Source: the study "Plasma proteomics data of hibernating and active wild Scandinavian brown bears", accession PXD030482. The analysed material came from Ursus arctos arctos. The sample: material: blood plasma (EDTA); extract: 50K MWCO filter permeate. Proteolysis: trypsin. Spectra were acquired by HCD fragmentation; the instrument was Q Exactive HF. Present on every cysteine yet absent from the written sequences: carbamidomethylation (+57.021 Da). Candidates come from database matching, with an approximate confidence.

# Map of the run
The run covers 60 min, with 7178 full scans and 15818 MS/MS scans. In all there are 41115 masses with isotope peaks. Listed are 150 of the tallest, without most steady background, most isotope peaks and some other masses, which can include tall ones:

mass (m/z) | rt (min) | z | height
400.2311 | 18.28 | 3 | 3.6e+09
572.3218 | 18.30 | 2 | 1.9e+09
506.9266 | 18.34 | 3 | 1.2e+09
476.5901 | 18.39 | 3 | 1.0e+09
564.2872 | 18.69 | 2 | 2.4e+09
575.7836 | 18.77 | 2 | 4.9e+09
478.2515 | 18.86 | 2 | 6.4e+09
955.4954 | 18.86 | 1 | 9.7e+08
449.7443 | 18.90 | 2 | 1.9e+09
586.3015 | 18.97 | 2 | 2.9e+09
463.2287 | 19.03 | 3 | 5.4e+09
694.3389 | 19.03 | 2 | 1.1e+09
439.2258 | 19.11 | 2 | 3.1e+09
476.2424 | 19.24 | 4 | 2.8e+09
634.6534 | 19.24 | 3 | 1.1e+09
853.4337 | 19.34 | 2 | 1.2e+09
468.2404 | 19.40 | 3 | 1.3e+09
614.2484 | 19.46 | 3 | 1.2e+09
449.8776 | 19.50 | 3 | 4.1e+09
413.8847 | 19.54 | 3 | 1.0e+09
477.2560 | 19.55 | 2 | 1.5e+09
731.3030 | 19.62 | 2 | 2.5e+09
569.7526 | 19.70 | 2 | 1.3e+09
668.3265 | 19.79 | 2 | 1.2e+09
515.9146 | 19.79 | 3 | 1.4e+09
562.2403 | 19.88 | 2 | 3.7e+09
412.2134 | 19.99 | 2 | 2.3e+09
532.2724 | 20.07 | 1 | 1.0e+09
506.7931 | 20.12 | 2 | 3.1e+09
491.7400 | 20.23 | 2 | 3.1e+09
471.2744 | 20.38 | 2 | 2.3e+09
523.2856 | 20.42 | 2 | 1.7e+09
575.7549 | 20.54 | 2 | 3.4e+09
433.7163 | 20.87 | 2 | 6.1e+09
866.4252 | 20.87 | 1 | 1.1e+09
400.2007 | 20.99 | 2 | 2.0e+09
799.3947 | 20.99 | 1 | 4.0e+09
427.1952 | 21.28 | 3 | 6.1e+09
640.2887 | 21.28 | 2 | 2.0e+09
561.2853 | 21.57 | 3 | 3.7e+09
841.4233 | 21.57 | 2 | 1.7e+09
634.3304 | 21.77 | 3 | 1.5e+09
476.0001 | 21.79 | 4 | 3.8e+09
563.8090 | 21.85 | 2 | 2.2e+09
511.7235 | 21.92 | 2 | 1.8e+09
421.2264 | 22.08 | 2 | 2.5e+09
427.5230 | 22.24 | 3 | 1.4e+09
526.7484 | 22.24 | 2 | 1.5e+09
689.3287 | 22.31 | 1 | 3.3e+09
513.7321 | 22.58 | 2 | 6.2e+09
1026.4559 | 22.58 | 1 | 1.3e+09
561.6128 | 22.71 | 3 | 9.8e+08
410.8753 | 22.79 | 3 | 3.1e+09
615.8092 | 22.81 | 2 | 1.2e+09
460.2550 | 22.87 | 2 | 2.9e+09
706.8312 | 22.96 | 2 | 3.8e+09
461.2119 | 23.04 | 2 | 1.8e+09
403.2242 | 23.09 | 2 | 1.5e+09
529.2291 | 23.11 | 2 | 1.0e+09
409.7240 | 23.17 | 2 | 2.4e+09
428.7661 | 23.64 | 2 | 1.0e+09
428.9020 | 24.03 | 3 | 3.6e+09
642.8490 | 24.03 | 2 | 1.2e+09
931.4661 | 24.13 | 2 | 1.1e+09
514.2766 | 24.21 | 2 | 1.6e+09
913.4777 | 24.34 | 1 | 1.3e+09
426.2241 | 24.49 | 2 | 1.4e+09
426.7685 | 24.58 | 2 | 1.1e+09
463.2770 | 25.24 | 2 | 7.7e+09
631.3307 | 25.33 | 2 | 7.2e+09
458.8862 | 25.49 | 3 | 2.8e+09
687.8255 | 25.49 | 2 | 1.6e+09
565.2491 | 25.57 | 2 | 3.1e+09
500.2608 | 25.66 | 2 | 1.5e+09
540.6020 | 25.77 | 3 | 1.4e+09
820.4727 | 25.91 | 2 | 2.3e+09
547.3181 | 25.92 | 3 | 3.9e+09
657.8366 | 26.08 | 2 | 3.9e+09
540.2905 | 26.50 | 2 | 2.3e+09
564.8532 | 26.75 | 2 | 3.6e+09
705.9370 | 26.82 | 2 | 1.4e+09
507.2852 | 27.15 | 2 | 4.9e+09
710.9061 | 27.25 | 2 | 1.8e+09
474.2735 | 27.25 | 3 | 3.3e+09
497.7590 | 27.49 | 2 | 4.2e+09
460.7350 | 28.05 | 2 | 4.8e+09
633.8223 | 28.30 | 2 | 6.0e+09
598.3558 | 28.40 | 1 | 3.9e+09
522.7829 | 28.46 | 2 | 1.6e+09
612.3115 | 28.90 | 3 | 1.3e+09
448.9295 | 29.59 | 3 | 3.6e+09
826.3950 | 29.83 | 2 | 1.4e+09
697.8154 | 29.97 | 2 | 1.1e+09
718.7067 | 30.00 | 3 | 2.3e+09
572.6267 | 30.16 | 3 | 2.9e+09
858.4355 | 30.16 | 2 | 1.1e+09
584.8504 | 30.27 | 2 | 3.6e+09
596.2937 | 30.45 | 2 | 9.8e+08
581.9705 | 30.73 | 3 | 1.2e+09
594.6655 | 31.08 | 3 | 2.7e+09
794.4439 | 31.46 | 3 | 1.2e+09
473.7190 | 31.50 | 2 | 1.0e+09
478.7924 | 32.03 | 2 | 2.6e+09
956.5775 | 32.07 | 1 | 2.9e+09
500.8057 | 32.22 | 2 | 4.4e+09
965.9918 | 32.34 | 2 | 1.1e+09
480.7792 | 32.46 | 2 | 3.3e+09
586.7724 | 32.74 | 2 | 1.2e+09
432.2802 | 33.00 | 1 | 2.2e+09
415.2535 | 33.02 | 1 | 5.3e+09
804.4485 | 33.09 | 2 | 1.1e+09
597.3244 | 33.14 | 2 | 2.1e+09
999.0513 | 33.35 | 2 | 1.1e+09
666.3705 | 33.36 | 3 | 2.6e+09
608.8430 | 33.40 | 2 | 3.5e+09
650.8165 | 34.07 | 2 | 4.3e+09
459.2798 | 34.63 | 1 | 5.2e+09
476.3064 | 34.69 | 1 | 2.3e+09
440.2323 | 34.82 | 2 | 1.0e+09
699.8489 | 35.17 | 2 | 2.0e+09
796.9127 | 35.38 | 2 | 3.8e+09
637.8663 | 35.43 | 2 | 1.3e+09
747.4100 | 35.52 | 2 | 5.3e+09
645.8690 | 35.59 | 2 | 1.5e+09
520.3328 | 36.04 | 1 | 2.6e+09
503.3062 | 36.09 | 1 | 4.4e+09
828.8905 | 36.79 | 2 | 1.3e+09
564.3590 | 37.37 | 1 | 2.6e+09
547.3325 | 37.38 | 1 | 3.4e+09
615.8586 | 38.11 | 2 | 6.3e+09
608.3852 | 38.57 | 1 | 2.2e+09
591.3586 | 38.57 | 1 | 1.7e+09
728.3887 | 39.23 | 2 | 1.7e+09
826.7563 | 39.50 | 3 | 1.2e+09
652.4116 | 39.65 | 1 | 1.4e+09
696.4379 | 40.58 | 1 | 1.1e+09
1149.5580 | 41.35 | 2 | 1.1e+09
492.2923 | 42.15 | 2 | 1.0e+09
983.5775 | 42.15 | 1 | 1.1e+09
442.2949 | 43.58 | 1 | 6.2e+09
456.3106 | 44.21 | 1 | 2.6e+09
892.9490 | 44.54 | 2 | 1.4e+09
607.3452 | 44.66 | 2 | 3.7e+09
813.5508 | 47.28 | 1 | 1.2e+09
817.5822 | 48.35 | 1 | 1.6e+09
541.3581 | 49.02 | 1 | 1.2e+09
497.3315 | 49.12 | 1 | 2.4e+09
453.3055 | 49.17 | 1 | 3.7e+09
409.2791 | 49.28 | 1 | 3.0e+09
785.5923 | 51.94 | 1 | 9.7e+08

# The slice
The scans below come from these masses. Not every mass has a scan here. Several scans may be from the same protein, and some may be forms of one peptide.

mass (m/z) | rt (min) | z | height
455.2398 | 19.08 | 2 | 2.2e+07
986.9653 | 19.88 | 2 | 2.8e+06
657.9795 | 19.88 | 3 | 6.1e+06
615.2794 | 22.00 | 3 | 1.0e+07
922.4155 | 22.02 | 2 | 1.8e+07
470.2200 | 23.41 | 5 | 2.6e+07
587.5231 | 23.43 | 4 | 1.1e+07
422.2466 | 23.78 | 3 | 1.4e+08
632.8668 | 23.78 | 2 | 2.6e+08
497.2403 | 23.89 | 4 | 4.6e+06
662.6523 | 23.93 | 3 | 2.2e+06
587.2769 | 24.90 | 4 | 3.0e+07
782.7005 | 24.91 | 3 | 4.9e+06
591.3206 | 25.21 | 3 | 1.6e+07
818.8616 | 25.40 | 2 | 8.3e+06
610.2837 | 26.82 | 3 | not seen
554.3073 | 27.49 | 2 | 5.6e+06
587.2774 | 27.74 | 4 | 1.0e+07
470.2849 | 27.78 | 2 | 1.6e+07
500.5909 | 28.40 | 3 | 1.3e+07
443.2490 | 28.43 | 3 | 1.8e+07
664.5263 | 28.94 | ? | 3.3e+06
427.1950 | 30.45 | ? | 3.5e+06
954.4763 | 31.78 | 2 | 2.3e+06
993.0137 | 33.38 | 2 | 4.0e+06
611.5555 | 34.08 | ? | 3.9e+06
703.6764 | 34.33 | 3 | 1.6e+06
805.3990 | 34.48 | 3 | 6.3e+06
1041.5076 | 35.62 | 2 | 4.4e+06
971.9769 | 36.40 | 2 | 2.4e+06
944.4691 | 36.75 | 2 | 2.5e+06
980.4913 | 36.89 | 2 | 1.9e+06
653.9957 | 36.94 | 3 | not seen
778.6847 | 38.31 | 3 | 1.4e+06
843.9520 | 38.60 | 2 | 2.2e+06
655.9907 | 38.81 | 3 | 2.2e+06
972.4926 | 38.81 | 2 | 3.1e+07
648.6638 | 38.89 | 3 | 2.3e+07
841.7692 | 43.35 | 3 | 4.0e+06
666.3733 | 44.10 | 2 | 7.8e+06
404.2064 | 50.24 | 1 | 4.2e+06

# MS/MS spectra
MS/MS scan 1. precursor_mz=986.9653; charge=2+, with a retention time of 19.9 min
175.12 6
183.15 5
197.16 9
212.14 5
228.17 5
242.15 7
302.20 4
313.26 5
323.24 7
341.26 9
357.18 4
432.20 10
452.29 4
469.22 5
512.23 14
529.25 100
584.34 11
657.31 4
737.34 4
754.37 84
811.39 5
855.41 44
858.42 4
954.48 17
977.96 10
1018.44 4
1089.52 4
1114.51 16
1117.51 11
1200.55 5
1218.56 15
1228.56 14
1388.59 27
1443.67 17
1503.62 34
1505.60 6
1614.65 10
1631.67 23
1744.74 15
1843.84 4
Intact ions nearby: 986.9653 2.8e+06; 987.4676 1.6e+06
Labelled peaks: 175.12 [y1] | 432.20 [y3] | 529.25 [y4] | 657.31 [y5] | 754.37 [y6] | 855.41 [y7] | 954.48 [y8] | 1114.51 [y9] | 1228.56 [y10] | 1388.59 [y11] | 1503.62 [y12] | 1631.67 [y13] | 1744.74 [y14] | 1843.84 [y15] | 228.17 [b2] | 341.26 [b3] | 584.34 [b5] | 858.42 [b7] | 1018.44 [b8] | 1117.51 [b9] | 1218.56 [b10] | 1443.67 [b12] | 512.23 [y4-NH3] | 737.34 [y6-NH3] | 1614.65 [y13-NH3] | 323.24 [b3-H2O] | 452.29 [b4-NH3] | 1200.55 [b10-H2O] | 313.26 [a3] | 1089.52 [a9] | 977.96 [precursor-NH3(2+)] | 242.15 [internal-IQ] | 357.18 [internal-IQD]
Ranking:
#1 KVIQDCNCVTPQPPCR as its M+1 isotope - 99%
Source protein: Ig-like domain-containing protein (A0A452VK96, Ursus maritimus)

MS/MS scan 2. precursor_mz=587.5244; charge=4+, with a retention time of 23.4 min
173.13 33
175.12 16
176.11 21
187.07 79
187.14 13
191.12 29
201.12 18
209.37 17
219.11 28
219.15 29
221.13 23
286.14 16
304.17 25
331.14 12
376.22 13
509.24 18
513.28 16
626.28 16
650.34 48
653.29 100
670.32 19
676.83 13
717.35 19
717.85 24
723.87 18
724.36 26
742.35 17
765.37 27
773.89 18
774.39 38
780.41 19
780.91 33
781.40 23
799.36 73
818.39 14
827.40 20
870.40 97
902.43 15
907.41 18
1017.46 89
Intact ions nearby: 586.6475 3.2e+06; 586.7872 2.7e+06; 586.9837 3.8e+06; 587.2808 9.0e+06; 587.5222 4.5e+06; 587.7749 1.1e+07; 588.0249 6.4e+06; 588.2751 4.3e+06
Labelled peaks: 376.22 [y3] | 513.28 [y4] | 650.34 [y5] | 765.37 [y6] | 902.43 [y7] | 676.83 [y11(2+)] | 742.35 [y12(2+)] | 827.40 [y14(2+)] | 907.41 [y15(2+)] | 187.07 [b2] | 286.14 [b3] | 818.39 [y14-H2O(2+)] | 331.14 [internal-CAV]
Ranking:
#1 GEVFTCAVMHEALHN(+0.98)HHTQK - 98%
Source protein: Ig-like domain-containing protein (A0A452RR23, Ursus americanus)

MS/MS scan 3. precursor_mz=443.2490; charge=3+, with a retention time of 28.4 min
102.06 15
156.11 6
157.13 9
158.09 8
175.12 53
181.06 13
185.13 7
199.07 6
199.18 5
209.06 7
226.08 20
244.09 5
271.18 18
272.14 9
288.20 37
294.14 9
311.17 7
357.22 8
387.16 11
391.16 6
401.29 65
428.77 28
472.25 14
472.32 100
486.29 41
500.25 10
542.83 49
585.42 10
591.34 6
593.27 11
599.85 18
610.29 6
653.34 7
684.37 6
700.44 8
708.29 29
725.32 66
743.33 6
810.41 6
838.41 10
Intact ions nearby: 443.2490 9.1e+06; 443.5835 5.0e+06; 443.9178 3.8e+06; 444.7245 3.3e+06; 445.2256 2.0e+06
Labelled peaks: 175.12 [y1] | 288.20 [y2] | 401.29 [y3] | 472.32 [y4] | 700.44 [y6] | 428.77 [y7(2+)] | 486.29 [y8(2+)] | 542.83 [y9(2+)] | 599.85 [y10(2+)] | 244.09 [b2] | 743.33 [b6] | 158.09 [y1-NH3] | 271.18 [y2-NH3] | 591.34 [y10-NH3(2+)] | 226.08 [b2-H2O] | 610.29 [b5-H2O] | 725.32 [b6-H2O] | 838.41 [b7-H2O] | 102.06 [a1] | 157.13 [internal-IA-CO] | 185.13 [internal-IA] | 272.14 [internal-DR] | 387.16 [internal-DRD] | 500.25 [internal-LDRD]
Ranking:
#1 ENLDRDIALLR - 99%
Source protein: Prothrombin (F2, A0A8M1GH29, Ursus maritimus)

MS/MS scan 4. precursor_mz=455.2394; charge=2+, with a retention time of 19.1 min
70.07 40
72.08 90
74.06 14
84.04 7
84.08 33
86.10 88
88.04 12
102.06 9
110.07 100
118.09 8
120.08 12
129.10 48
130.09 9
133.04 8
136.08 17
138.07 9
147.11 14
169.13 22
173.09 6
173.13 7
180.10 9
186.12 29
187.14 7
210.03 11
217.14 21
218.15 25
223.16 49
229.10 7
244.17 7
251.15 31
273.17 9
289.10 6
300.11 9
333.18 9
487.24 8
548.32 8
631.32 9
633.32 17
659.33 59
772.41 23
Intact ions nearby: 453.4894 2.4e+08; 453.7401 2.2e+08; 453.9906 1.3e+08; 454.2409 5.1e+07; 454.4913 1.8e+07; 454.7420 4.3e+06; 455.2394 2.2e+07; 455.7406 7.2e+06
Labelled peaks: 173.09 [y2] | 659.33 [y6] | 772.41 [y7] | 251.15 [b2] | 223.16 [a2] | 487.24 [internal-GLCR] | 70.07 [immonium P] | 86.10 [immonium L/I] | 110.07 [immonium H] | 133.04 [immonium C(cam)]
Ranking:
#1 HLGLCRPG - 45%
#2 other - 55%
Source protein: Pulmonary surfactant-associated protein B (SFTPB, A0A384CVA8, Ursus maritimus), if the peptide is right

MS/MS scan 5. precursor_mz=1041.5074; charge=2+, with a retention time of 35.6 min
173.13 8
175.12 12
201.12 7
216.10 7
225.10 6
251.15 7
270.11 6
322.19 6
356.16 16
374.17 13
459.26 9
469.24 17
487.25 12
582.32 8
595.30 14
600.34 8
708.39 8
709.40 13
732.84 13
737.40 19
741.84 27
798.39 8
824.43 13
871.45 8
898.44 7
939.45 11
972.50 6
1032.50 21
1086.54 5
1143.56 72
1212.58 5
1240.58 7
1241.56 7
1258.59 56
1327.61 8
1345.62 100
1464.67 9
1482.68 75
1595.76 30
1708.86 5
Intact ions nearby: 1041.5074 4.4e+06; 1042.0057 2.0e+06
Labelled peaks: 175.12 [y1] | 322.19 [y2] | 595.30 [y4] | 708.39 [y5] | 871.45 [y6] | 972.50 [y7] | 1086.54 [y8] | 1143.56 [y9] | 1258.59 [y10] | 1345.62 [y11] | 1482.68 [y12] | 741.84 [y12(2+)] | 1595.76 [y13] | 798.39 [y13(2+)] | 1708.86 [y14] | 898.44 [y15(2+)] | 374.17 [b4] | 487.25 [b5] | 600.34 [b6] | 737.40 [b7] | 824.43 [b8] | 939.45 [b9] | 1240.58 [y10-H2O] | 1241.56 [y10-NH3] | 1327.61 [y11-H2O] | 1464.67 [y12-H2O] | 732.84 [y12-H2O(2+)] | 270.11 [b3-NH3] | 356.16 [b4-H2O] | 469.24 [b5-H2O] | 582.32 [b6-H2O] | 459.26 [a5] | 709.40 [a7] | 1032.50 [precursor-H2O(2+)] | 173.13 [internal-SL-CO] | 201.12 [internal-SL] | 216.10 [internal-SQ] | 225.10 [internal-HS] | 251.15 [internal-LH]
Ranking:
#1 ASQSLLHSN(+0.98)GNTYLSWFR - 99%
Source protein: Ig-like domain-containing protein (A0A452TSE4, Ursus maritimus)

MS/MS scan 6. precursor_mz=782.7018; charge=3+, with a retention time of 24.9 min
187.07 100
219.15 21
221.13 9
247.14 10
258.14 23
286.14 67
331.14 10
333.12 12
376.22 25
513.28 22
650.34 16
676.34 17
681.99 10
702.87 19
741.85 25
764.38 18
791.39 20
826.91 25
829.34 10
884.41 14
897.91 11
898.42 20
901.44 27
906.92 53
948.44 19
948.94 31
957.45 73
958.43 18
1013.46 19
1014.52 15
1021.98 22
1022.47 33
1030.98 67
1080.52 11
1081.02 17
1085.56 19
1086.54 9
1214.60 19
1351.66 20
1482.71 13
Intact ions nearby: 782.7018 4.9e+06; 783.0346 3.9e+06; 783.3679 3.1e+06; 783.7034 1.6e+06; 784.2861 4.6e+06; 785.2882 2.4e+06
Against scan 2, the neutral mass is about 0.98 Da lighter. The peaks in common include that scan's b2, b3, y3, y4 and y5. Shifted by that mass, divided by the ion's charge: that scan's y6 to 764.38, y7 to 901.44, y11(2+) to 676.34, y12(2+) to 741.85, y14(2+) to 826.91.
Labelled peaks: 376.22 [y3] | 513.28 [y4] | 650.34 [y5] | 764.38 [y6] | 901.44 [y7] | 1014.52 [y8] | 1085.56 [y9] | 1214.60 [y10] | 1351.66 [y11] | 676.34 [y11(2+)] | 1482.71 [y12] | 741.85 [y12(2+)] | 791.39 [y13(2+)] | 826.91 [y14(2+)] | 906.92 [y15(2+)] | 957.45 [y16(2+)] | 1030.98 [y17(2+)] | 1080.52 [y18(2+)] | 187.07 [b2] | 286.14 [b3] | 884.41 [y7-NH3] | 897.91 [y15-H2O(2+)] | 898.42 [y15-NH3(2+)] | 948.44 [y16-H2O(2+)] | 948.94 [y16-NH3(2+)] | 1021.98 [y17-H2O(2+)] | 1022.47 [y17-NH3(2+)] | 258.14 [a3] | 219.15 [internal-VF-CO] | 247.14 [internal-VF] | 331.14 [internal-CAV] | 333.12 [internal-TCA] | 1081.02 [y18(2+) iso1]
Ranking:
#1 GEVFTCAVMHEALHNHHTQK - 99%
Source protein: Ig-like domain-containing protein (A0A452RR23, Ursus americanus)

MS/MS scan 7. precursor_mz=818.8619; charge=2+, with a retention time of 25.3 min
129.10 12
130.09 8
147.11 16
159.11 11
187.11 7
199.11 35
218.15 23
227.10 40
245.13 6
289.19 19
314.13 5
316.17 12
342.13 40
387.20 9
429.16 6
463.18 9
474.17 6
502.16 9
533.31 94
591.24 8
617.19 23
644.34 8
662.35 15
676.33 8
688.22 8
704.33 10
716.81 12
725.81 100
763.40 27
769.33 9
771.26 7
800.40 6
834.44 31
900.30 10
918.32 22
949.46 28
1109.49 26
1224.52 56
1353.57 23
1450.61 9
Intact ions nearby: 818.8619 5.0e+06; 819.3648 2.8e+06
Labelled peaks: 147.11 [y1] | 218.15 [y2] | 289.19 [y3] | 533.31 [y5] | 662.35 [y6] | 763.40 [y7] | 834.44 [y8] | 949.46 [y9] | 1109.49 [y10] | 1224.52 [y11] | 1353.57 [y12] | 1450.61 [y13] | 725.81 [y13(2+)] | 769.33 [y14(2+)] | 187.11 [b2] | 129.10 [y1-H2O] | 130.09 [y1-NH3] | 644.34 [y6-H2O] | 716.81 [y13-H2O(2+)] | 159.11 [a2] | 199.11 [internal-PE-CO] | 227.10 [internal-PE] | 245.13 [internal-PF] | 314.13 [internal-SPE] | 316.17 [internal-PFA] | 342.13 [internal-PED] | 387.20 [internal-PFAA] | 429.16 [internal-SPED] | 617.19 [internal-PEDCD] | 688.22 [internal-PEDCDA]
Ranking:
#1 VSPEDCDATEPFAAK - 99%
Source protein: Histidine-rich glycoprotein (HRG, A0A452RLF2, Ursus americanus)

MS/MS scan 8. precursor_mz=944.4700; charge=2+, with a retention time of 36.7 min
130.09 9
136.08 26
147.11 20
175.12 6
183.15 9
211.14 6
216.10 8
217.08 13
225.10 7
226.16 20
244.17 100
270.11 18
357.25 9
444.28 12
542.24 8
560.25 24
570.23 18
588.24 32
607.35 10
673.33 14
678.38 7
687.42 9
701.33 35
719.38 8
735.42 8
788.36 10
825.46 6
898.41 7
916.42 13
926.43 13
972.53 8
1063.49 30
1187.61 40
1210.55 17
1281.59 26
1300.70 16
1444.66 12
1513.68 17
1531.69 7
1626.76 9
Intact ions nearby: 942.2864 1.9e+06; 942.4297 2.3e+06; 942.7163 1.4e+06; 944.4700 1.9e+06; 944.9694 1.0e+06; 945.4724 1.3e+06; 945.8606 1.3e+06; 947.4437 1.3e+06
Labelled peaks: 147.11 [y1] | 244.17 [y2] | 357.25 [y3] | 444.28 [y4] | 607.35 [y5] | 678.38 [y6] | 825.46 [y7] | 972.53 [y8] | 1187.61 [y10] | 1300.70 [y11] | 719.38 [y12(2+)] | 217.08 [b2] | 588.24 [b5] | 701.33 [b6] | 788.36 [b7] | 916.42 [b8] | 1063.49 [b9] | 1210.55 [b10] | 1281.59 [b11] | 1444.66 [b12] | 1531.69 [b13] | 130.09 [y1-NH3] | 226.16 [y2-H2O] | 570.23 [b5-H2O] | 898.41 [b8-H2O] | 1513.68 [b13-H2O] | 1626.76 [b14-H2O] | 560.25 [a5] | 673.33 [a6] | 183.15 [internal-LP-CO] | 211.14 [internal-LP] | 216.10 [internal-SQ] | 225.10 [internal-SH] | 136.08 [immonium Y]
Ranking:
#1 SEFSHISQFFAYSLPK - 99%
Source protein: Histidine-rich glycoprotein (HRG, A0A452RLF2, Ursus americanus)

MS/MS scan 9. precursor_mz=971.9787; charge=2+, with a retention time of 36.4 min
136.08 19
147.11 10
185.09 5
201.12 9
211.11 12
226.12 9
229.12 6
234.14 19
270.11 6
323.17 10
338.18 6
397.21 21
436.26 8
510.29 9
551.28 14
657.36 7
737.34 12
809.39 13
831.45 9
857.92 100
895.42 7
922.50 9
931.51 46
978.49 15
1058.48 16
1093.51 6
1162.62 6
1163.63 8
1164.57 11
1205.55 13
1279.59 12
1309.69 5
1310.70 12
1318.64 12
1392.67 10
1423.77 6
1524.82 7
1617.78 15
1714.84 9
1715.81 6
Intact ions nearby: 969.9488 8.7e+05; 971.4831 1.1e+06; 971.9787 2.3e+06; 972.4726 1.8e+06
Labelled peaks: 147.11 [y1] | 234.14 [y2] | 397.21 [y3] | 510.29 [y4] | 657.36 [y5] | 978.49 [y8] | 1093.51 [y9] | 1164.57 [y10] | 1279.59 [y11] | 1392.67 [y12] | 1617.78 [y14] | 809.39 [y14(2+)] | 1714.84 [y15] | 857.92 [y15(2+)] | 229.12 [b2] | 551.28 [b5] | 211.11 [b2-H2O] | 201.12 [a2] | 226.12 [internal-PQ] | 323.17 [internal-PPQ] | 436.26 [internal-PPQL] | 136.08 [immonium Y]
Ranking:
#1 (+26.02)-TTPPQLDADGTYFLYSK - 85%
#2 other - 15%
Source protein: Ig-like domain-containing protein (A0A452RR23, Ursus americanus)

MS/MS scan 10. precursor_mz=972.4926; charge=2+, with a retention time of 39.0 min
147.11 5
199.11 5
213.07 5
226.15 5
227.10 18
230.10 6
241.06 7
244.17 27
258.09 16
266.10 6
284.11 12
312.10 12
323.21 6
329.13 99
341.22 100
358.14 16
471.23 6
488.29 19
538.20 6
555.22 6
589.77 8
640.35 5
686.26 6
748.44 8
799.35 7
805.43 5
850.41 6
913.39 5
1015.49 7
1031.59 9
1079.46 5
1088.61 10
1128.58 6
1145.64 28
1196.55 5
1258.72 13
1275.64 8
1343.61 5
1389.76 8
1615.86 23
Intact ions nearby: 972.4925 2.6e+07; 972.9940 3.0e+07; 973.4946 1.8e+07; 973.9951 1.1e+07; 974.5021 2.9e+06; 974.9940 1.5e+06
Labelled peaks: 147.11 [y1] | 244.17 [y2] | 341.22 [y3] | 488.29 [y4] | 748.44 [y6] | 1031.59 [y9] | 1088.61 [y10] | 1145.64 [y11] | 1258.72 [y12] | 1389.76 [y13] | 1615.86 [y15] | 258.09 [b2] | 329.13 [b3] | 555.22 [b5] | 686.26 [b6] | 799.35 [b7] | 913.39 [b9] | 1196.55 [b12] | 1343.61 [b13] | 226.15 [y2-H2O] | 323.21 [y3-H2O] | 1079.46 [b11-H2O] | 230.10 [a2] | 199.11 [internal-PE-CO] | 227.10 [internal-PE] | 358.14 [internal-PEM] | 471.23 [internal-PEML]
Ranking:
#1 CPAPEMLGGPSVFIFPPK - 99%
Source protein: Ig-like domain-containing protein (A0A452RR23, Ursus americanus)

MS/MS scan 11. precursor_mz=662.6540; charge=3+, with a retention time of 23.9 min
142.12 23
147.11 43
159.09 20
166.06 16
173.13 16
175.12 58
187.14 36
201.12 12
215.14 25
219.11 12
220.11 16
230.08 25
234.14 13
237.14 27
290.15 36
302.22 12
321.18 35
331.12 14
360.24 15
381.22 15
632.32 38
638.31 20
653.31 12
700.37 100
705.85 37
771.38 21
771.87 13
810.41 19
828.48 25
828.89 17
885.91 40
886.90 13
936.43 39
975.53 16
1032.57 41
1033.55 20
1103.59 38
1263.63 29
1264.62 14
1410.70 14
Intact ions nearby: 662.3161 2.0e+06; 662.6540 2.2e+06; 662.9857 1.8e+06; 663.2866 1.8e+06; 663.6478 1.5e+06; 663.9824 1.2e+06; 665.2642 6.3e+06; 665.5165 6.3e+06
Labelled peaks: 175.12 [y1] | 360.24 [y3] | 700.37 [y6] | 828.48 [y7] | 975.53 [y8] | 1032.57 [y9] | 1103.59 [y10] | 1263.63 [y11] | 632.32 [y11(2+)] | 1410.70 [y12] | 705.85 [y12(2+)] | 771.38 [y13(2+)] | 885.91 [y15(2+)] | 936.43 [y16(2+)] | 215.14 [b2] | 187.14 [a2] | 230.08 [internal-DN] | 331.12 [internal-TDN]
Ranking:
#1 ITDNMFCAGFKPNEGKR as its M+1 isotope - 99%
Source protein: Prothrombin (F2, A0A8M1GH29, Ursus maritimus)

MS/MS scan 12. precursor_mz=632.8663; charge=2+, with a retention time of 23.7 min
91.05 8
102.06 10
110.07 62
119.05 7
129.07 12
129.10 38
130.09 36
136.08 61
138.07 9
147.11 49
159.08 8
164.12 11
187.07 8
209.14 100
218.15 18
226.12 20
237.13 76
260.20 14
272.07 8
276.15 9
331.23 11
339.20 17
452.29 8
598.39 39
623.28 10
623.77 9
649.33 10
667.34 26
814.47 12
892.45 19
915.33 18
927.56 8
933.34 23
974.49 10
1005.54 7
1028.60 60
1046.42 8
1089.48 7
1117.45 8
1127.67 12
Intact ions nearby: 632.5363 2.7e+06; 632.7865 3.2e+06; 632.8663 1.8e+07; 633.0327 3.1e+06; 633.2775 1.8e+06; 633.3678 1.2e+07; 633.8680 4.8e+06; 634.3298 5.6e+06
Labelled peaks: 147.11 [y1] | 260.20 [y2] | 598.39 [y5] | 814.47 [y7] | 927.56 [y8] | 1028.60 [y9] | 1127.67 [y10] | 237.13 [b2] | 667.34 [b6] | 892.45 [b8] | 1005.54 [b9] | 129.10 [y1-H2O] | 130.09 [y1-NH3] | 649.33 [b6-H2O] | 209.14 [a2] | 226.12 [internal-PQ] | 339.20 [internal-PQI] | 452.29 [internal-PQII] | 102.06 [immonium E] | 110.07 [immonium H]
Ranking:
#1 HVTLSEPQIIK - 99%
Source protein: Beta-2-microglobulin (B2M, A0A452RW07, Ursus americanus)

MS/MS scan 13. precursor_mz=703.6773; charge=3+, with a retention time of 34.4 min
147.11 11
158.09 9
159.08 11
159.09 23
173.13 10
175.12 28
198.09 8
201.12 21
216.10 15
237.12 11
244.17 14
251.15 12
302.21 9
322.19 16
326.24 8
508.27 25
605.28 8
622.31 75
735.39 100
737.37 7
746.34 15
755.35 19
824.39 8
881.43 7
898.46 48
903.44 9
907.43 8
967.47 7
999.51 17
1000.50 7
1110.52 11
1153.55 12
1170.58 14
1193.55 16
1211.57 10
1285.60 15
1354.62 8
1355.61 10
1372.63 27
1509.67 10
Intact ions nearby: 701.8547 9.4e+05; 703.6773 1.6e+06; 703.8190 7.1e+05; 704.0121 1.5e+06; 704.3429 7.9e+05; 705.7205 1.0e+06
Labelled peaks: 175.12 [y1] | 322.19 [y2] | 508.27 [y3] | 1000.50 [y7] | 1285.60 [y10] | 1372.63 [y11] | 1509.67 [y12] | 755.35 [y12(2+)] | 159.08 [b2] | 158.09 [y1-NH3] | 605.28 [y4-H2O] | 881.43 [y6-H2O] | 1153.55 [y9-H2O] | 1354.62 [y11-H2O] | 746.34 [y12-H2O(2+)] | 903.44 [y15-NH3(2+)] | 967.47 [y16-NH3(2+)] | 1193.55 [b12-NH3] | 173.13 [internal-SL-CO] | 198.09 [internal-SQ-H2O] | 201.12 [internal-SL] | 216.10 [internal-SQ] | 251.15 [internal-LH] | 159.09 [immonium W] | 1355.61 [y11-H2O iso1]
Ranking:
#1 ASQSLLHSNGNTYLS(+27.99)WFR - 35%
#2 other - 65%
Source protein: Ig-like domain-containing protein (A0A452TSE4, Ursus maritimus), if the peptide is right

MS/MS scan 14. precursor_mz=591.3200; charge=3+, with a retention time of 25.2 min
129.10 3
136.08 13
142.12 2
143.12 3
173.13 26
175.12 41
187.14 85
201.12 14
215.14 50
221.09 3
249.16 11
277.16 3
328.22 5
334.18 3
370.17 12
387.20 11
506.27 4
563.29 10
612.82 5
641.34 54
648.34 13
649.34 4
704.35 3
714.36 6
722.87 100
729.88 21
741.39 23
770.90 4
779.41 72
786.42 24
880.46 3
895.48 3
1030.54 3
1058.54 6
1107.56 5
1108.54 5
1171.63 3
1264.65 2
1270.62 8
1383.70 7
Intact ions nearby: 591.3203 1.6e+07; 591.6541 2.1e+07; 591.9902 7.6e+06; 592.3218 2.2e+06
Labelled peaks: 175.12 [y1] | 387.20 [y3] | 741.39 [y7] | 506.27 [y9(2+)] | 563.29 [y10(2+)] | 648.34 [y12(2+)] | 729.88 [y13(2+)] | 786.42 [y14(2+)] | 201.12 [b2] | 370.17 [y3-NH3] | 880.46 [y8-NH3] | 1107.56 [y10-H2O] | 1108.54 [y10-NH3] | 173.13 [a2] | 334.18 [internal-IYG] | 136.08 [immonium Y]
Ranking:
#1 TVIYGLNNRPSGIPDR - 35%
#2 TVIYGNLNRPSGIPDR - 5%
#3 other - 60%
The order of two neighbouring residues is in doubt.

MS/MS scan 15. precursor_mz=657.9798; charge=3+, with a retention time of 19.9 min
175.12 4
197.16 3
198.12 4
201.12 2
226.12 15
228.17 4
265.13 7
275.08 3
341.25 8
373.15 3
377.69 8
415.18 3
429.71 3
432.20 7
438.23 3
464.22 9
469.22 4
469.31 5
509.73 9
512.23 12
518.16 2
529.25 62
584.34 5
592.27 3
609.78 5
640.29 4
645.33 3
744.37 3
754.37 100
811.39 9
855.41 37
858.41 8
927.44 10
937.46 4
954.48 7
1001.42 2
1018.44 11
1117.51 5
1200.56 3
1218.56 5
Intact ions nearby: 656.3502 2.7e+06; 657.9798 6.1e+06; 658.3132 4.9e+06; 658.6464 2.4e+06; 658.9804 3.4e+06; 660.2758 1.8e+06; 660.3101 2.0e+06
Labelled peaks: 175.12 [y1] | 432.20 [y3] | 529.25 [y4] | 265.13 [y4(2+)] | 754.37 [y6] | 377.69 [y6(2+)] | 855.41 [y7] | 954.48 [y8] | 228.17 [b2] | 341.25 [b3] | 469.31 [b4] | 584.34 [b5] | 744.37 [b6] | 858.41 [b7] | 429.71 [b7(2+)] | 1018.44 [b8] | 509.73 [b8(2+)] | 1117.51 [b9] | 1218.56 [b10] | 609.78 [b10(2+)] | 415.18 [y3-NH3] | 512.23 [y4-NH3] | 640.29 [y5-NH3] | 937.46 [y8-NH3] | 1001.42 [b8-NH3] | 198.12 [internal-PQ-CO] | 201.12 [internal-VT] | 226.12 [internal-PQ] | 275.08 [internal-CN] | 518.16 [internal-QDCN]
Ranking:
#1 KVIQDCNCVTPQPPCR - 99%
Source protein: Ig-like domain-containing protein (A0A452VK96, Ursus maritimus)

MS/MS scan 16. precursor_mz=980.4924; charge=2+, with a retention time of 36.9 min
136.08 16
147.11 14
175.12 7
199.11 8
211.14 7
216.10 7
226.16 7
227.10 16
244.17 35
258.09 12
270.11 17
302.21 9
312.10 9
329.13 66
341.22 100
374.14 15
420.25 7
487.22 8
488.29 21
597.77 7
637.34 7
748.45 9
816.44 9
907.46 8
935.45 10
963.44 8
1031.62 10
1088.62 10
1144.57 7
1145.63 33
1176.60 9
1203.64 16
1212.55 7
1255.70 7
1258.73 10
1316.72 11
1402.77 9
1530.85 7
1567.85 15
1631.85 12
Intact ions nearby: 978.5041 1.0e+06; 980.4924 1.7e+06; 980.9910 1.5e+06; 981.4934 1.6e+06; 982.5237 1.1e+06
Relative to scan 10, the neutral mass is about 16.00 Da heavier. Shared peaks include that scan's y1, y2, y3, y4, y6, y10, y11 and y12. Moved by the same mass: that scan's b12 to 1212.55, y15 to 1631.85.
Labelled peaks: 147.11 [y1] | 244.17 [y2] | 341.22 [y3] | 488.29 [y4] | 748.45 [y6] | 1088.62 [y10] | 1145.63 [y11] | 1258.73 [y12] | 1631.85 [y15] | 816.44 [y15(2+)] | 258.09 [b2] | 329.13 [b3] | 1212.55 [b12] | 226.16 [y2-H2O] | 1567.85 [y15-CH4SO] | 199.11 [internal-PE-CO] | 227.10 [internal-PE] | 374.14 [internal-PEM(+15.99)]
Ranking:
#1 CPAPEM(+15.99)LGGPSVFIFPPK - 99%
Source protein: Ig-like domain-containing protein (A0A452RR23, Ursus americanus)

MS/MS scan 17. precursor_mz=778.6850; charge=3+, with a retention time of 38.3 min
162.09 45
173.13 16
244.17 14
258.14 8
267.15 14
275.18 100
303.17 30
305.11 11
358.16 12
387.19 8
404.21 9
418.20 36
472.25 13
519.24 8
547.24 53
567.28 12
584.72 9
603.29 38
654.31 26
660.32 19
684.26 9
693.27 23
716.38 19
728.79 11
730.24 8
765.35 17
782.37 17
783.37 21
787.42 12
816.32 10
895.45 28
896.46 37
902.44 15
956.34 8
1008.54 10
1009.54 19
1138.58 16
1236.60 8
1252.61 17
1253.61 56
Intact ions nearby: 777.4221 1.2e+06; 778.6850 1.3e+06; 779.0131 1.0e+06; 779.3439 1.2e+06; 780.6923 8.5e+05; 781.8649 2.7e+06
Labelled peaks: no assignments
Ranking: none found

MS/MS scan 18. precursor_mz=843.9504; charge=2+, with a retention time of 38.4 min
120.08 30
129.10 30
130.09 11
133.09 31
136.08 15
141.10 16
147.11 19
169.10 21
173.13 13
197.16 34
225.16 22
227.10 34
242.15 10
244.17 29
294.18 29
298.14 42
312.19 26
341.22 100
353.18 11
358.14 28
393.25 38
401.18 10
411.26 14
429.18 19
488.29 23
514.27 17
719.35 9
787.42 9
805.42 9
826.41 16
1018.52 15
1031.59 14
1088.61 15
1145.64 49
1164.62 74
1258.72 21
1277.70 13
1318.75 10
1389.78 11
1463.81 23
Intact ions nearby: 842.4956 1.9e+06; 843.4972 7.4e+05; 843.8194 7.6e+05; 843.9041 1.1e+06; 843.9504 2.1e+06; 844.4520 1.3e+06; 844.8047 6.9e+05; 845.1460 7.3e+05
Against scan 10, this peptide measures about 257.08 Da lighter. Shared peaks include that scan's y1, y2, y3, y4, y9, y10, y11 and y12. Moved by the same mass: that scan's b5 to 298.14 (b3 here), b6 to 429.18 (b4 here).
Labelled peaks: 147.11 [y1] | 244.17 [y2] | 341.22 [y3] | 488.29 [y4] | 1031.59 [y9] | 1088.61 [y10] | 1145.64 [y11] | 1258.72 [y12] | 169.10 [b2] | 298.14 [b3] | 429.18 [b4] | 129.10 [y1-H2O] | 130.09 [y1-NH3] | 141.10 [a2] | 401.18 [a4] | 227.10 [internal-PE] | 358.14 [internal-PEM] | 120.08 [immonium F]
Ranking:
#1 APEMLGGPSVFIFPPK - 99%
Source protein: Ig-like domain-containing protein (A0A452RR23, Ursus americanus)

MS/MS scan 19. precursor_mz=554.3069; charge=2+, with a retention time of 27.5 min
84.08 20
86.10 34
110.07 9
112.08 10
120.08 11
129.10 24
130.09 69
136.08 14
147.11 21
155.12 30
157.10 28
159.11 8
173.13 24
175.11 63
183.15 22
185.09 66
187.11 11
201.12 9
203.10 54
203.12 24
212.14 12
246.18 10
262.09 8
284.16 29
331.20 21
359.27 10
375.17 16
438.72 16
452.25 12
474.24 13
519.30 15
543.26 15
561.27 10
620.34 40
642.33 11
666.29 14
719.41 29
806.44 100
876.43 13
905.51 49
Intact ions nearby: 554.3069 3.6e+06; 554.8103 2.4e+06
Labelled peaks: 147.11 [y1] | 246.18 [y2] | 359.27 [y3] | 519.30 [y4] | 620.34 [y5] | 719.41 [y6] | 806.44 [y7] | 905.51 [y8] | 203.10 [b2] | 129.10 [y1-H2O] | 130.09 [y1-NH3] | 185.09 [b2-H2O] | 284.16 [b3-H2O] | 175.11 [a2] | 159.11 [internal-VS-CO] | 173.13 [internal-TV-CO] | 187.11 [internal-VS] | 201.12 [internal-TV] | 262.09 [internal-TC] | 375.17 [internal-TCL] | 474.24 [internal-VTCL] | 84.08 [immonium K-NH3] | 86.10 [immonium L/I]
Ranking:
#1 TTVSVTCLVK - 99%
Source protein: Ig-like domain-containing protein (A0A452RR23, Ursus americanus)

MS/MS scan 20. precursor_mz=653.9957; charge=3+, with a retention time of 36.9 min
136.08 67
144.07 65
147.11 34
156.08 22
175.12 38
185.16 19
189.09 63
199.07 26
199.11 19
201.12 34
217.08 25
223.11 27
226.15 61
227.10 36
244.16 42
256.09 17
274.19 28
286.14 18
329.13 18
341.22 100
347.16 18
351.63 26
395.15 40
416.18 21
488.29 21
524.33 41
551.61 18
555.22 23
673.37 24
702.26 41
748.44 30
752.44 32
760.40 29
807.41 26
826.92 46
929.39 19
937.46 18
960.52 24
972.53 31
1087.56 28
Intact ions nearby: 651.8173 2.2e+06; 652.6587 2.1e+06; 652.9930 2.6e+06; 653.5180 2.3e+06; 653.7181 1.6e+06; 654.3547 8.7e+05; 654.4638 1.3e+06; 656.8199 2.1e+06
The same neutral mass as scan 16, at another charge and at about the same time. The peaks in common include that scan's b3, y1, y2, y3, y4 and y6.
Labelled peaks: 147.11 [y1] | 244.16 [y2] | 341.22 [y3] | 488.29 [y4] | 748.44 [y6] | 329.13 [b3] | 555.22 [b5] | 702.26 [b6] | 929.39 [b9] | 226.15 [y2-H2O]
Ranking:
#1 CPAPEM(+15.99)LGGPSVFIFPPK - 99%
Source protein: Ig-like domain-containing protein (A0A452RR23, Ursus americanus)

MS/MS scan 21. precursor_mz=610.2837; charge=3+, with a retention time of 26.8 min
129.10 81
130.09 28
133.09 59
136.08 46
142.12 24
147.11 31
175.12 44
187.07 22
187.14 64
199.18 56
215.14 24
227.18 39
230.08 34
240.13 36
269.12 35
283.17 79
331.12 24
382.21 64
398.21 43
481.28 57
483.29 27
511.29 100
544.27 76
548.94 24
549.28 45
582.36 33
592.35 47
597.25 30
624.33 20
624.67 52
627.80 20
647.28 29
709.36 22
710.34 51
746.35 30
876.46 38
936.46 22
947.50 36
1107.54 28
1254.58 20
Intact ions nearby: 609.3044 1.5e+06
Labelled peaks: 147.11 [y1] | 544.27 [y5] | 876.46 [y8] | 947.50 [y9] | 1107.54 [y10] | 1254.58 [y11] | 627.80 [y11(2+)] | 215.14 [b2] | 129.10 [y1-H2O] | 130.09 [y1-NH3] | 187.14 [a2] | 331.12 [internal-TDN]
Ranking:
#1 ITDNMFCAGFKPNEGK - 90%
Source protein: Prothrombin (F2, A0A8M1GH29, Ursus maritimus)

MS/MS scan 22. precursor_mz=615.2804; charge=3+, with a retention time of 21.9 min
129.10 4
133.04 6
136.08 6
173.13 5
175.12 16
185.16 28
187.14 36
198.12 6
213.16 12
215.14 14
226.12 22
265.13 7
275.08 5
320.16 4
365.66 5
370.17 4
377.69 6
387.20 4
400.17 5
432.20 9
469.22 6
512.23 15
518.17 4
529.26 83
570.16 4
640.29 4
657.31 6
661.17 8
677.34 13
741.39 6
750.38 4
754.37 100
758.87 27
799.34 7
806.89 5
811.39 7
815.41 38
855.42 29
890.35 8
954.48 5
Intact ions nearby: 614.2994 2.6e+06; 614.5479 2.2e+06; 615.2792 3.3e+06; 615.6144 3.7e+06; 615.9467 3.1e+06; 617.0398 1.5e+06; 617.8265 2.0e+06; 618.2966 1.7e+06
Relative to scan 15, this peptide measures about 128.10 Da lighter. Shared peaks include that scan's y1, y3, y4, y4(2+), y6, y6(2+), y7 and y8. Moved by the same mass: scan 15's b3 to 213.16 (b2 here), b8 to 890.35 (b7 here).
Labelled peaks: 175.12 [y1] | 432.20 [y3] | 529.26 [y4] | 265.13 [y4(2+)] | 657.31 [y5] | 754.37 [y6] | 377.69 [y6(2+)] | 855.42 [y7] | 954.48 [y8] | 213.16 [b2] | 890.35 [b7] | 512.23 [y4-NH3] | 640.29 [y5-NH3] | 185.16 [a2] | 198.12 [internal-PQ-CO] | 226.12 [internal-PQ] | 275.08 [internal-CN] | 518.17 [internal-QDCN] | 133.04 [immonium C(cam)]
Ranking:
#1 VIQDCNCVTPQPPCR - 99%
Source protein: Ig-like domain-containing protein (A0A452VK96, Ursus maritimus)

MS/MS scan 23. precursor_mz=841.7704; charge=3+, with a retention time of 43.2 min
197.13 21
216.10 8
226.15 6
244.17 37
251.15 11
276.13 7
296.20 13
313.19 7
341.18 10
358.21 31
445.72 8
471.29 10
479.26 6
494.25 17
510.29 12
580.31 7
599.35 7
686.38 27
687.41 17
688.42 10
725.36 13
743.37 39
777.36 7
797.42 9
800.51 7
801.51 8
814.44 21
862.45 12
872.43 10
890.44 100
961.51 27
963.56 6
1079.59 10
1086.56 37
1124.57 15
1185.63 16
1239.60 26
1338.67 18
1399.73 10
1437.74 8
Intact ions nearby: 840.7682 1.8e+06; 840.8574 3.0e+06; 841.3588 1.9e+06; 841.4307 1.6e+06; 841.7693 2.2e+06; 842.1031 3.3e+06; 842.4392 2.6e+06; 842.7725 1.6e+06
Labelled peaks: 244.17 [y2] | 358.21 [y3] | 471.29 [y4] | 599.35 [y5] | 686.38 [y6] | 814.44 [y7] | 961.51 [y8] | 1124.57 [y9] | 1239.60 [y10] | 1338.67 [y11] | 1437.74 [y12] | 251.15 [b2] | 479.26 [b4] | 580.31 [b5] | 743.37 [b6] | 890.44 [b7] | 445.72 [b7(2+)] | 494.25 [b8(2+)] | 1086.56 [b9] | 1185.63 [b10] | 1399.73 [b12] | 226.15 [y2-H2O] | 341.18 [y3-NH3] | 797.42 [y7-NH3] | 725.36 [b6-H2O] | 872.43 [b7-H2O] | 862.45 [a7] | 197.13 [internal-PV] | 216.10 [internal-QS] | 276.13 [internal-FQ] | 296.20 [internal-PVV] | 510.29 [internal-PVVVD]
Ranking:
#1 HLLDTYFPVVVDYFQSQINPK - 99%
Source protein: Pulmonary surfactant-associated protein B (SFTPB, A0A384CVA8, Ursus maritimus)

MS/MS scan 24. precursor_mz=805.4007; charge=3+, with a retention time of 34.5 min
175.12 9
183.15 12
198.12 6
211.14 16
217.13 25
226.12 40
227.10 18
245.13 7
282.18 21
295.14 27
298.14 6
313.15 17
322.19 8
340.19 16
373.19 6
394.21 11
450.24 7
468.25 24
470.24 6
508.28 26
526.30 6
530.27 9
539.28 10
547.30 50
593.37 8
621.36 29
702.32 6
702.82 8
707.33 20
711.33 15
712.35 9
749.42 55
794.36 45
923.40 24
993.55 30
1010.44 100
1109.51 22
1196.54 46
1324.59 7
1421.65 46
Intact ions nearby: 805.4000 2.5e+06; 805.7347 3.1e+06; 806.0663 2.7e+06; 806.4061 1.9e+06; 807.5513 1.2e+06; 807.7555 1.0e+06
Labelled peaks: 175.12 [y1] | 322.19 [y2] | 450.24 [y4] | 547.30 [y5] | 707.33 [y6] | 794.36 [y7] | 923.40 [y8] | 1010.44 [y9] | 1109.51 [y10] | 1196.54 [y11] | 1324.59 [y12] | 1421.65 [y13] | 711.33 [y13(2+)] | 211.14 [b2] | 282.18 [b3] | 508.28 [b5] | 621.36 [b6] | 749.42 [b7] | 993.55 [b9] | 530.27 [y5-NH3] | 702.32 [y13-H2O(2+)] | 702.82 [y13-NH3(2+)] | 183.15 [a2] | 593.37 [a6] | 198.12 [internal-QP-CO] | 217.13 [internal-PF-CO] | 226.12 [internal-QP] | 227.10 [internal-PE] | 245.13 [internal-PF] | 295.14 [internal-PQS-H2O] | 298.14 [internal-APE] | 313.15 [internal-PQS] | 340.19 [internal-PEI] | 373.19 [internal-QPF] | 468.25 [internal-PEIQ] | 470.24 [internal-QPFP]
Ranking:
#1 PLAPEIQPFPQSVSESCPGAFR - 99%
Source protein: Histidine-rich glycoprotein (HRG, A0A452RLF2, Ursus americanus)

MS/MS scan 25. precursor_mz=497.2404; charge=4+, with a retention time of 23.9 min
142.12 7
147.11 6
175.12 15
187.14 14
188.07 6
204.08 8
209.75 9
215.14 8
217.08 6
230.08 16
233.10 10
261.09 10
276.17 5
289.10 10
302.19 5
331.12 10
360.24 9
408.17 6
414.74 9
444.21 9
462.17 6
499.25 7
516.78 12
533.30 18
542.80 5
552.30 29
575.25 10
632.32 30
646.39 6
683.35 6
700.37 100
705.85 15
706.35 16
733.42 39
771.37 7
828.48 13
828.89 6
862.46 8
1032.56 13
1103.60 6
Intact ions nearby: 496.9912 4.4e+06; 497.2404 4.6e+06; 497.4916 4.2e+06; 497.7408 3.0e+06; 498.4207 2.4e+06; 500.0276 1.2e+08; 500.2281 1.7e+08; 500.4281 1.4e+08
Labelled peaks: 175.12 [y1] | 360.24 [y3] | 700.37 [y6] | 414.74 [y7(2+)] | 1032.56 [y9] | 516.78 [y9(2+)] | 1103.60 [y10] | 552.30 [y10(2+)] | 632.32 [y11(2+)] | 705.85 [y12(2+)] | 771.37 [y13(2+)] | 215.14 [b2] | 444.21 [b4] | 575.25 [b5] | 683.35 [y6-NH3] | 187.14 [a2] | 230.08 [internal-DN] | 276.17 [internal-FK] | 289.10 [internal-CAG] | 331.12 [internal-TDN] | 462.17 [internal-TDNM] | 706.35 [y12(2+) iso1]
Ranking:
#1 ITDNMFCAGFKPNEGKR as its M+1 isotope - 99%
Source protein: Prothrombin (F2, A0A8M1GH29, Ursus maritimus)

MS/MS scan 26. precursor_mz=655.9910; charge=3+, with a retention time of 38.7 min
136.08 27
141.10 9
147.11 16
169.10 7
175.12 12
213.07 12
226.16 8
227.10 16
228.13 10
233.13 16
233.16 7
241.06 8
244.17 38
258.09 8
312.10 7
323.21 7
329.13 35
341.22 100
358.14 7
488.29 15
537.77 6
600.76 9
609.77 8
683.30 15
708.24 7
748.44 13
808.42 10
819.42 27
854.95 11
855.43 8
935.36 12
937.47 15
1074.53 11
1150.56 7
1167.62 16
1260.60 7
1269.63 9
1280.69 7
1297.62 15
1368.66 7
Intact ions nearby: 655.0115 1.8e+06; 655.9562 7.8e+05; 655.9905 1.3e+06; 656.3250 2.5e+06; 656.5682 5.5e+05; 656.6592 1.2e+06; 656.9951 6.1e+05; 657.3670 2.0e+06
Against scan 10, the neutral mass is about 21.98 Da heavier. Shared peaks include that scan's b2, b3, y1, y2, y3, y4 and y6. Shifted by that mass: scan 10's b6 to 708.24.
Labelled peaks: 147.11 [y1] | 244.17 [y2] | 341.22 [y3] | 488.29 [y4] | 748.44 [y6] | 819.42 [y15(2+)] | 854.95 [y16(2+)] | 258.09 [b2] | 329.13 [b3] | 708.24 [b6] | 226.16 [y2-H2O] | 323.21 [y3-H2O] | 141.10 [internal-PA-CO] | 169.10 [internal-PA] | 228.13 [internal-LGG]
Ranking:
#1 CPAPEMLGGPSVFIFPPK + a sodium ion in place of a proton (+21.982 Da) (site open) - 90%
Source protein: Ig-like domain-containing protein (A0A452RR23, Ursus americanus)

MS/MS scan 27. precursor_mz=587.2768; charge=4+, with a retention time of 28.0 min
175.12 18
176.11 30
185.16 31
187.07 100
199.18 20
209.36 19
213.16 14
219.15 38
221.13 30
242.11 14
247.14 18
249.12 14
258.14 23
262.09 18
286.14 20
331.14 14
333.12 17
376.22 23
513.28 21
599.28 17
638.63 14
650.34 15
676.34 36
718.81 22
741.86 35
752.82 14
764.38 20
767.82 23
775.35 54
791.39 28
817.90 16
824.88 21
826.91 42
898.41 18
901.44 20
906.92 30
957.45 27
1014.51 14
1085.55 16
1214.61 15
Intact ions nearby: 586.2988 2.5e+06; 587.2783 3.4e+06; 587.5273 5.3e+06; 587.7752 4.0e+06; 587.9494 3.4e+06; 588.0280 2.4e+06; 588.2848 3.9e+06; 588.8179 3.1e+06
Same neutral mass as scan 6, in a different charge state, but 3 min later. The peaks in common include scan 6's y9, y10, y11(2+), y12(2+), y13(2+), y14(2+), y15(2+) and y16(2+).
Labelled peaks: 376.22 [y3] | 513.28 [y4] | 650.34 [y5] | 764.38 [y6] | 901.44 [y7] | 1085.55 [y9] | 1214.61 [y10] | 676.34 [y11(2+)] | 741.86 [y12(2+)] | 791.39 [y13(2+)] | 826.91 [y14(2+)] | 906.92 [y15(2+)] | 957.45 [y16(2+)] | 638.63 [y16(3+)] | 187.07 [b2] | 286.14 [b3] | 817.90 [y14-H2O(2+)] | 898.41 [y15-NH3(2+)] | 258.14 [a3] | 219.15 [internal-VF-CO] | 221.13 [internal-FT-CO] | 247.14 [internal-VF] | 249.12 [internal-FT] | 262.09 [internal-TC] | 331.14 [internal-CAV] | 333.12 [internal-TCA]
Ranking:
#1 GEVFTCAVMHEALHNHHTQK - 99%
Source protein: Ig-like domain-containing protein (A0A452RR23, Ursus americanus)

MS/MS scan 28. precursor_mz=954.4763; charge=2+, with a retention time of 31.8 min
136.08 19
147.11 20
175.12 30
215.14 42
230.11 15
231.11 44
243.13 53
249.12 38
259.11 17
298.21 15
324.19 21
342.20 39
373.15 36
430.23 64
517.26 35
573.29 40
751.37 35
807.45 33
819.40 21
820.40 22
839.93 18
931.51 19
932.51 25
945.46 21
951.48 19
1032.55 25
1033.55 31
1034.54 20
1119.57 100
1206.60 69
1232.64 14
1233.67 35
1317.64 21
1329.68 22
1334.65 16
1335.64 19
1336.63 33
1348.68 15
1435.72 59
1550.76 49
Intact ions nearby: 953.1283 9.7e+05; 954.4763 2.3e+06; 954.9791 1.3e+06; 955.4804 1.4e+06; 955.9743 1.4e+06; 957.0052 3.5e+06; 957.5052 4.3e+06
Labelled peaks: 147.11 [y1] | 430.23 [y4] | 517.26 [y5] | 751.37 [y7] | 951.48 [y9] | 1119.57 [y11] | 1206.60 [y12] | 1334.65 [y13] | 1435.72 [y14] | 243.13 [b2] | 342.20 [b3] | 1317.64 [y13-NH3] | 324.19 [b3-H2O] | 215.14 [a2] | 945.46 [precursor-H2O(2+)] | 230.11 [internal-TQ] | 231.11 [internal-VM]
Ranking:
#1 EIVMTQSPASLSFSPGEK - 75%
#2 other - 25%

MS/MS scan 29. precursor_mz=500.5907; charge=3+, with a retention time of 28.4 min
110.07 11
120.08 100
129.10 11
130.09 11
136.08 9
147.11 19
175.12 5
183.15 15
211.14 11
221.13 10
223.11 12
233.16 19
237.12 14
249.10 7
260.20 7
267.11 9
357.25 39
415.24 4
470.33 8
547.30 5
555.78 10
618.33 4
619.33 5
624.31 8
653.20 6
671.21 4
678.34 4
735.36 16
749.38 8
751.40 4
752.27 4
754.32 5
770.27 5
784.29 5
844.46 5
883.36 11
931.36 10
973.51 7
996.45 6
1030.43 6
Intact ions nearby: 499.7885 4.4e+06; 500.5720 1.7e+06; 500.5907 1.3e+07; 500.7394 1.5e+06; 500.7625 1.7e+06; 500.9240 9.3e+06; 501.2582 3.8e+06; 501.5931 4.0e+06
Labelled peaks: 147.11 [y1] | 260.20 [y2] | 357.25 [y3] | 470.33 [y4] | 844.46 [y7] | 973.51 [y8] | 555.78 [y9(2+)] | 931.36 [b7] | 1030.43 [b8] | 129.10 [y1-H2O] | 130.09 [y1-NH3] | 233.16 [a2] | 183.15 [internal-LP-CO] | 211.14 [internal-LP] | 249.10 [internal-EH-H2O] | 267.11 [internal-EH] | 110.07 [immonium H] | 120.08 [immonium F]
Ranking:
#1 FLEHECDVLPLK - 99%
Source protein: Pulmonary surfactant-associated protein B (SFTPB, A0A384CVA8, Ursus maritimus)

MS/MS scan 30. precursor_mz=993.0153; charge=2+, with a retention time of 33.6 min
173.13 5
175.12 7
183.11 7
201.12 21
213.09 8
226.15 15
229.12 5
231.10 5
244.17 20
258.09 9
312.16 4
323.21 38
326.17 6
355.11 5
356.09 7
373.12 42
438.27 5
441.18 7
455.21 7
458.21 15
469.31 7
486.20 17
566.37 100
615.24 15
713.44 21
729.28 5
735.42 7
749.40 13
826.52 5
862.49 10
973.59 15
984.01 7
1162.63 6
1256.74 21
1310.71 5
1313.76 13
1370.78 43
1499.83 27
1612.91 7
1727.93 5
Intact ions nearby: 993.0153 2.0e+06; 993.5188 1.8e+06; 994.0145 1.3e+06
Labelled peaks: 244.17 [y2] | 469.31 [y4] | 566.37 [y5] | 713.44 [y6] | 826.52 [y7] | 973.59 [y8] | 1256.74 [y11] | 1313.76 [y12] | 1370.78 [y13] | 1499.83 [y14] | 1612.91 [y15] | 1727.93 [y16] | 258.09 [b2] | 373.12 [b3] | 486.20 [b4] | 615.24 [b5] | 226.15 [y2-H2O] | 355.11 [b3-H2O] | 458.21 [a4] | 984.01 [precursor-H2O(2+)] | 201.12 [internal-DL-CO] | 213.09 [internal-PD] | 229.12 [internal-DL] | 323.21 [internal-PPK] | 326.17 [internal-PDL] | 455.21 [internal-PDLE]
Ranking:
#1 CPDLEGGPSVFIFPPKPK - 99%
Source protein: a variant or close relative of Ig-like domain-containing protein (A0A452RR23, Ursus americanus)

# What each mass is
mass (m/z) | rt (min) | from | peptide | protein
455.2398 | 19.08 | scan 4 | HLGLCRPG (only a guess) | SFTPB, if the peptide is right
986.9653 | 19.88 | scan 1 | KVIQDCNCVTPQPPCR as its M+1 isotope | Ig-like domain-containing protein (A0A452VK96)
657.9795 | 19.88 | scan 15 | KVIQDCNCVTPQPPCR | Ig-like domain-containing protein (A0A452VK96)
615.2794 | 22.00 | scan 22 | VIQDCNCVTPQPPCR | Ig-like domain-containing protein (A0A452VK96)
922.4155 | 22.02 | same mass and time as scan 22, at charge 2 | VIQDCNCVTPQPPCR | Ig-like domain-containing protein (A0A452VK96)
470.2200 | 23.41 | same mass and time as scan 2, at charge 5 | GEVFTCAVMHEALHN(+0.98)HHTQK | Ig-like domain-containing protein (A0A452RR23)
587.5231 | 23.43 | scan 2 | GEVFTCAVMHEALHN(+0.98)HHTQK | Ig-like domain-containing protein (A0A452RR23)
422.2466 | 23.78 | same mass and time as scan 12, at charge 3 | HVTLSEPQIIK | B2M
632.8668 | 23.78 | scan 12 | HVTLSEPQIIK | B2M
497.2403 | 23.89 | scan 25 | ITDNMFCAGFKPNEGKR as its M+1 isotope | Prothrombin (A0A8M1GH29)
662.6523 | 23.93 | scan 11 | ITDNMFCAGFKPNEGKR as its M+1 isotope | Prothrombin (A0A8M1GH29)
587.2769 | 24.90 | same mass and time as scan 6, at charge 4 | GEVFTCAVMHEALHNHHTQK | Ig-like domain-containing protein (A0A452RR23)
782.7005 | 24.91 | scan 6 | GEVFTCAVMHEALHNHHTQK | Ig-like domain-containing protein (A0A452RR23)
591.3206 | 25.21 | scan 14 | TVIYGLNNRPSGIPDR (only a guess) | -
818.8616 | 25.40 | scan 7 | VSPEDCDATEPFAAK | HRG
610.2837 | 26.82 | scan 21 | ITDNMFCAGFKPNEGK | Prothrombin (A0A8M1GH29)
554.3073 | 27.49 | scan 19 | TTVSVTCLVK | Ig-like domain-containing protein (A0A452RR23)
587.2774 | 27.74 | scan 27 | GEVFTCAVMHEALHNHHTQK | Ig-like domain-containing protein (A0A452RR23)
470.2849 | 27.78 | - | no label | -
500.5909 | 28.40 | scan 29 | FLEHECDVLPLK | SFTPB
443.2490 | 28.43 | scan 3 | ENLDRDIALLR | Prothrombin (A0A8M1GH29)
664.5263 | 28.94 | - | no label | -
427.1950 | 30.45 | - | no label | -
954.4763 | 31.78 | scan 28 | EIVMTQSPASLSFSPGEK (uncertain) | -
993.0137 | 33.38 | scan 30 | CPDLEGGPSVFIFPPKPK | a variant or close relative of Ig-like domain-containing protein (A0A452RR23)
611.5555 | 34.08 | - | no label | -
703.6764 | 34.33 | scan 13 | ASQSLLHSNGNTYLS(+27.99)WFR (only a guess) | Ig-like domain-containing protein (A0A452TSE4), if the peptide is right
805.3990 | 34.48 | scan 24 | PLAPEIQPFPQSVSESCPGAFR | HRG
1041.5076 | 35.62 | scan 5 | ASQSLLHSN(+0.98)GNTYLSWFR | Ig-like domain-containing protein (A0A452TSE4)
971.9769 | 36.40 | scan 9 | (+26.02)-TTPPQLDADGTYFLYSK | Ig-like domain-containing protein (A0A452RR23)
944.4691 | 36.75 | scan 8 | SEFSHISQFFAYSLPK | HRG
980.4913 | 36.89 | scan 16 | CPAPEM(+15.99)LGGPSVFIFPPK | Ig-like domain-containing protein (A0A452RR23)
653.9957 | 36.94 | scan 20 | CPAPEM(+15.99)LGGPSVFIFPPK | Ig-like domain-containing protein (A0A452RR23)
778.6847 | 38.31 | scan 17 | no label | -
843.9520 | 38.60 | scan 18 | APEMLGGPSVFIFPPK | Ig-like domain-containing protein (A0A452RR23)
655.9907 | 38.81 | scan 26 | CPAPEMLGGPSVFIFPPK and a sodium ion in place of a proton (+21.982 Da), position not fixed by the fragments | Ig-like domain-containing protein (A0A452RR23)
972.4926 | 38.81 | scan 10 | CPAPEMLGGPSVFIFPPK | Ig-like domain-containing protein (A0A452RR23)
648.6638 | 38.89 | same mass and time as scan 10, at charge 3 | CPAPEMLGGPSVFIFPPK | Ig-like domain-containing protein (A0A452RR23)
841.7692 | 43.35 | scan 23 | HLLDTYFPVVVDYFQSQINPK | SFTPB
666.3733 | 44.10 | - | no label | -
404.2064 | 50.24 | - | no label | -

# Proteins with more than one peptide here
- Scans 1, 15 and 22: 2 peptides of Ig-like domain-containing protein (A0A452VK96, Ursus maritimus). These scans cover residues 90-105 of its 391 residues.
- Scans 2, 6, 9, 10, 16, 18, 19, 20, 26, 27 and 30: 6 peptides of Ig-like domain-containing protein (A0A452RR23, Ursus americanus) or of its close relatives.
- Scans 3, 11, 21 and 25: 3 peptides of Prothrombin (F2, A0A8M1GH29, Ursus maritimus). These scans cover residues 458-468 and 545-561 of its 623 residues.
- Scans 7, 8 and 24: 3 peptides of Histidine-rich glycoprotein (HRG, A0A452RLF2, Ursus americanus). These scans cover residues 22-36 and 520-557 of its 557 residues.
- Scans 23 and 29: 2 peptides of Pulmonary surfactant-associated protein B (SFTPB, A0A384CVA8, Ursus maritimus). These scans cover residues 77-88 and 96-116 of its 353 residues. Scan 4 may belong here too.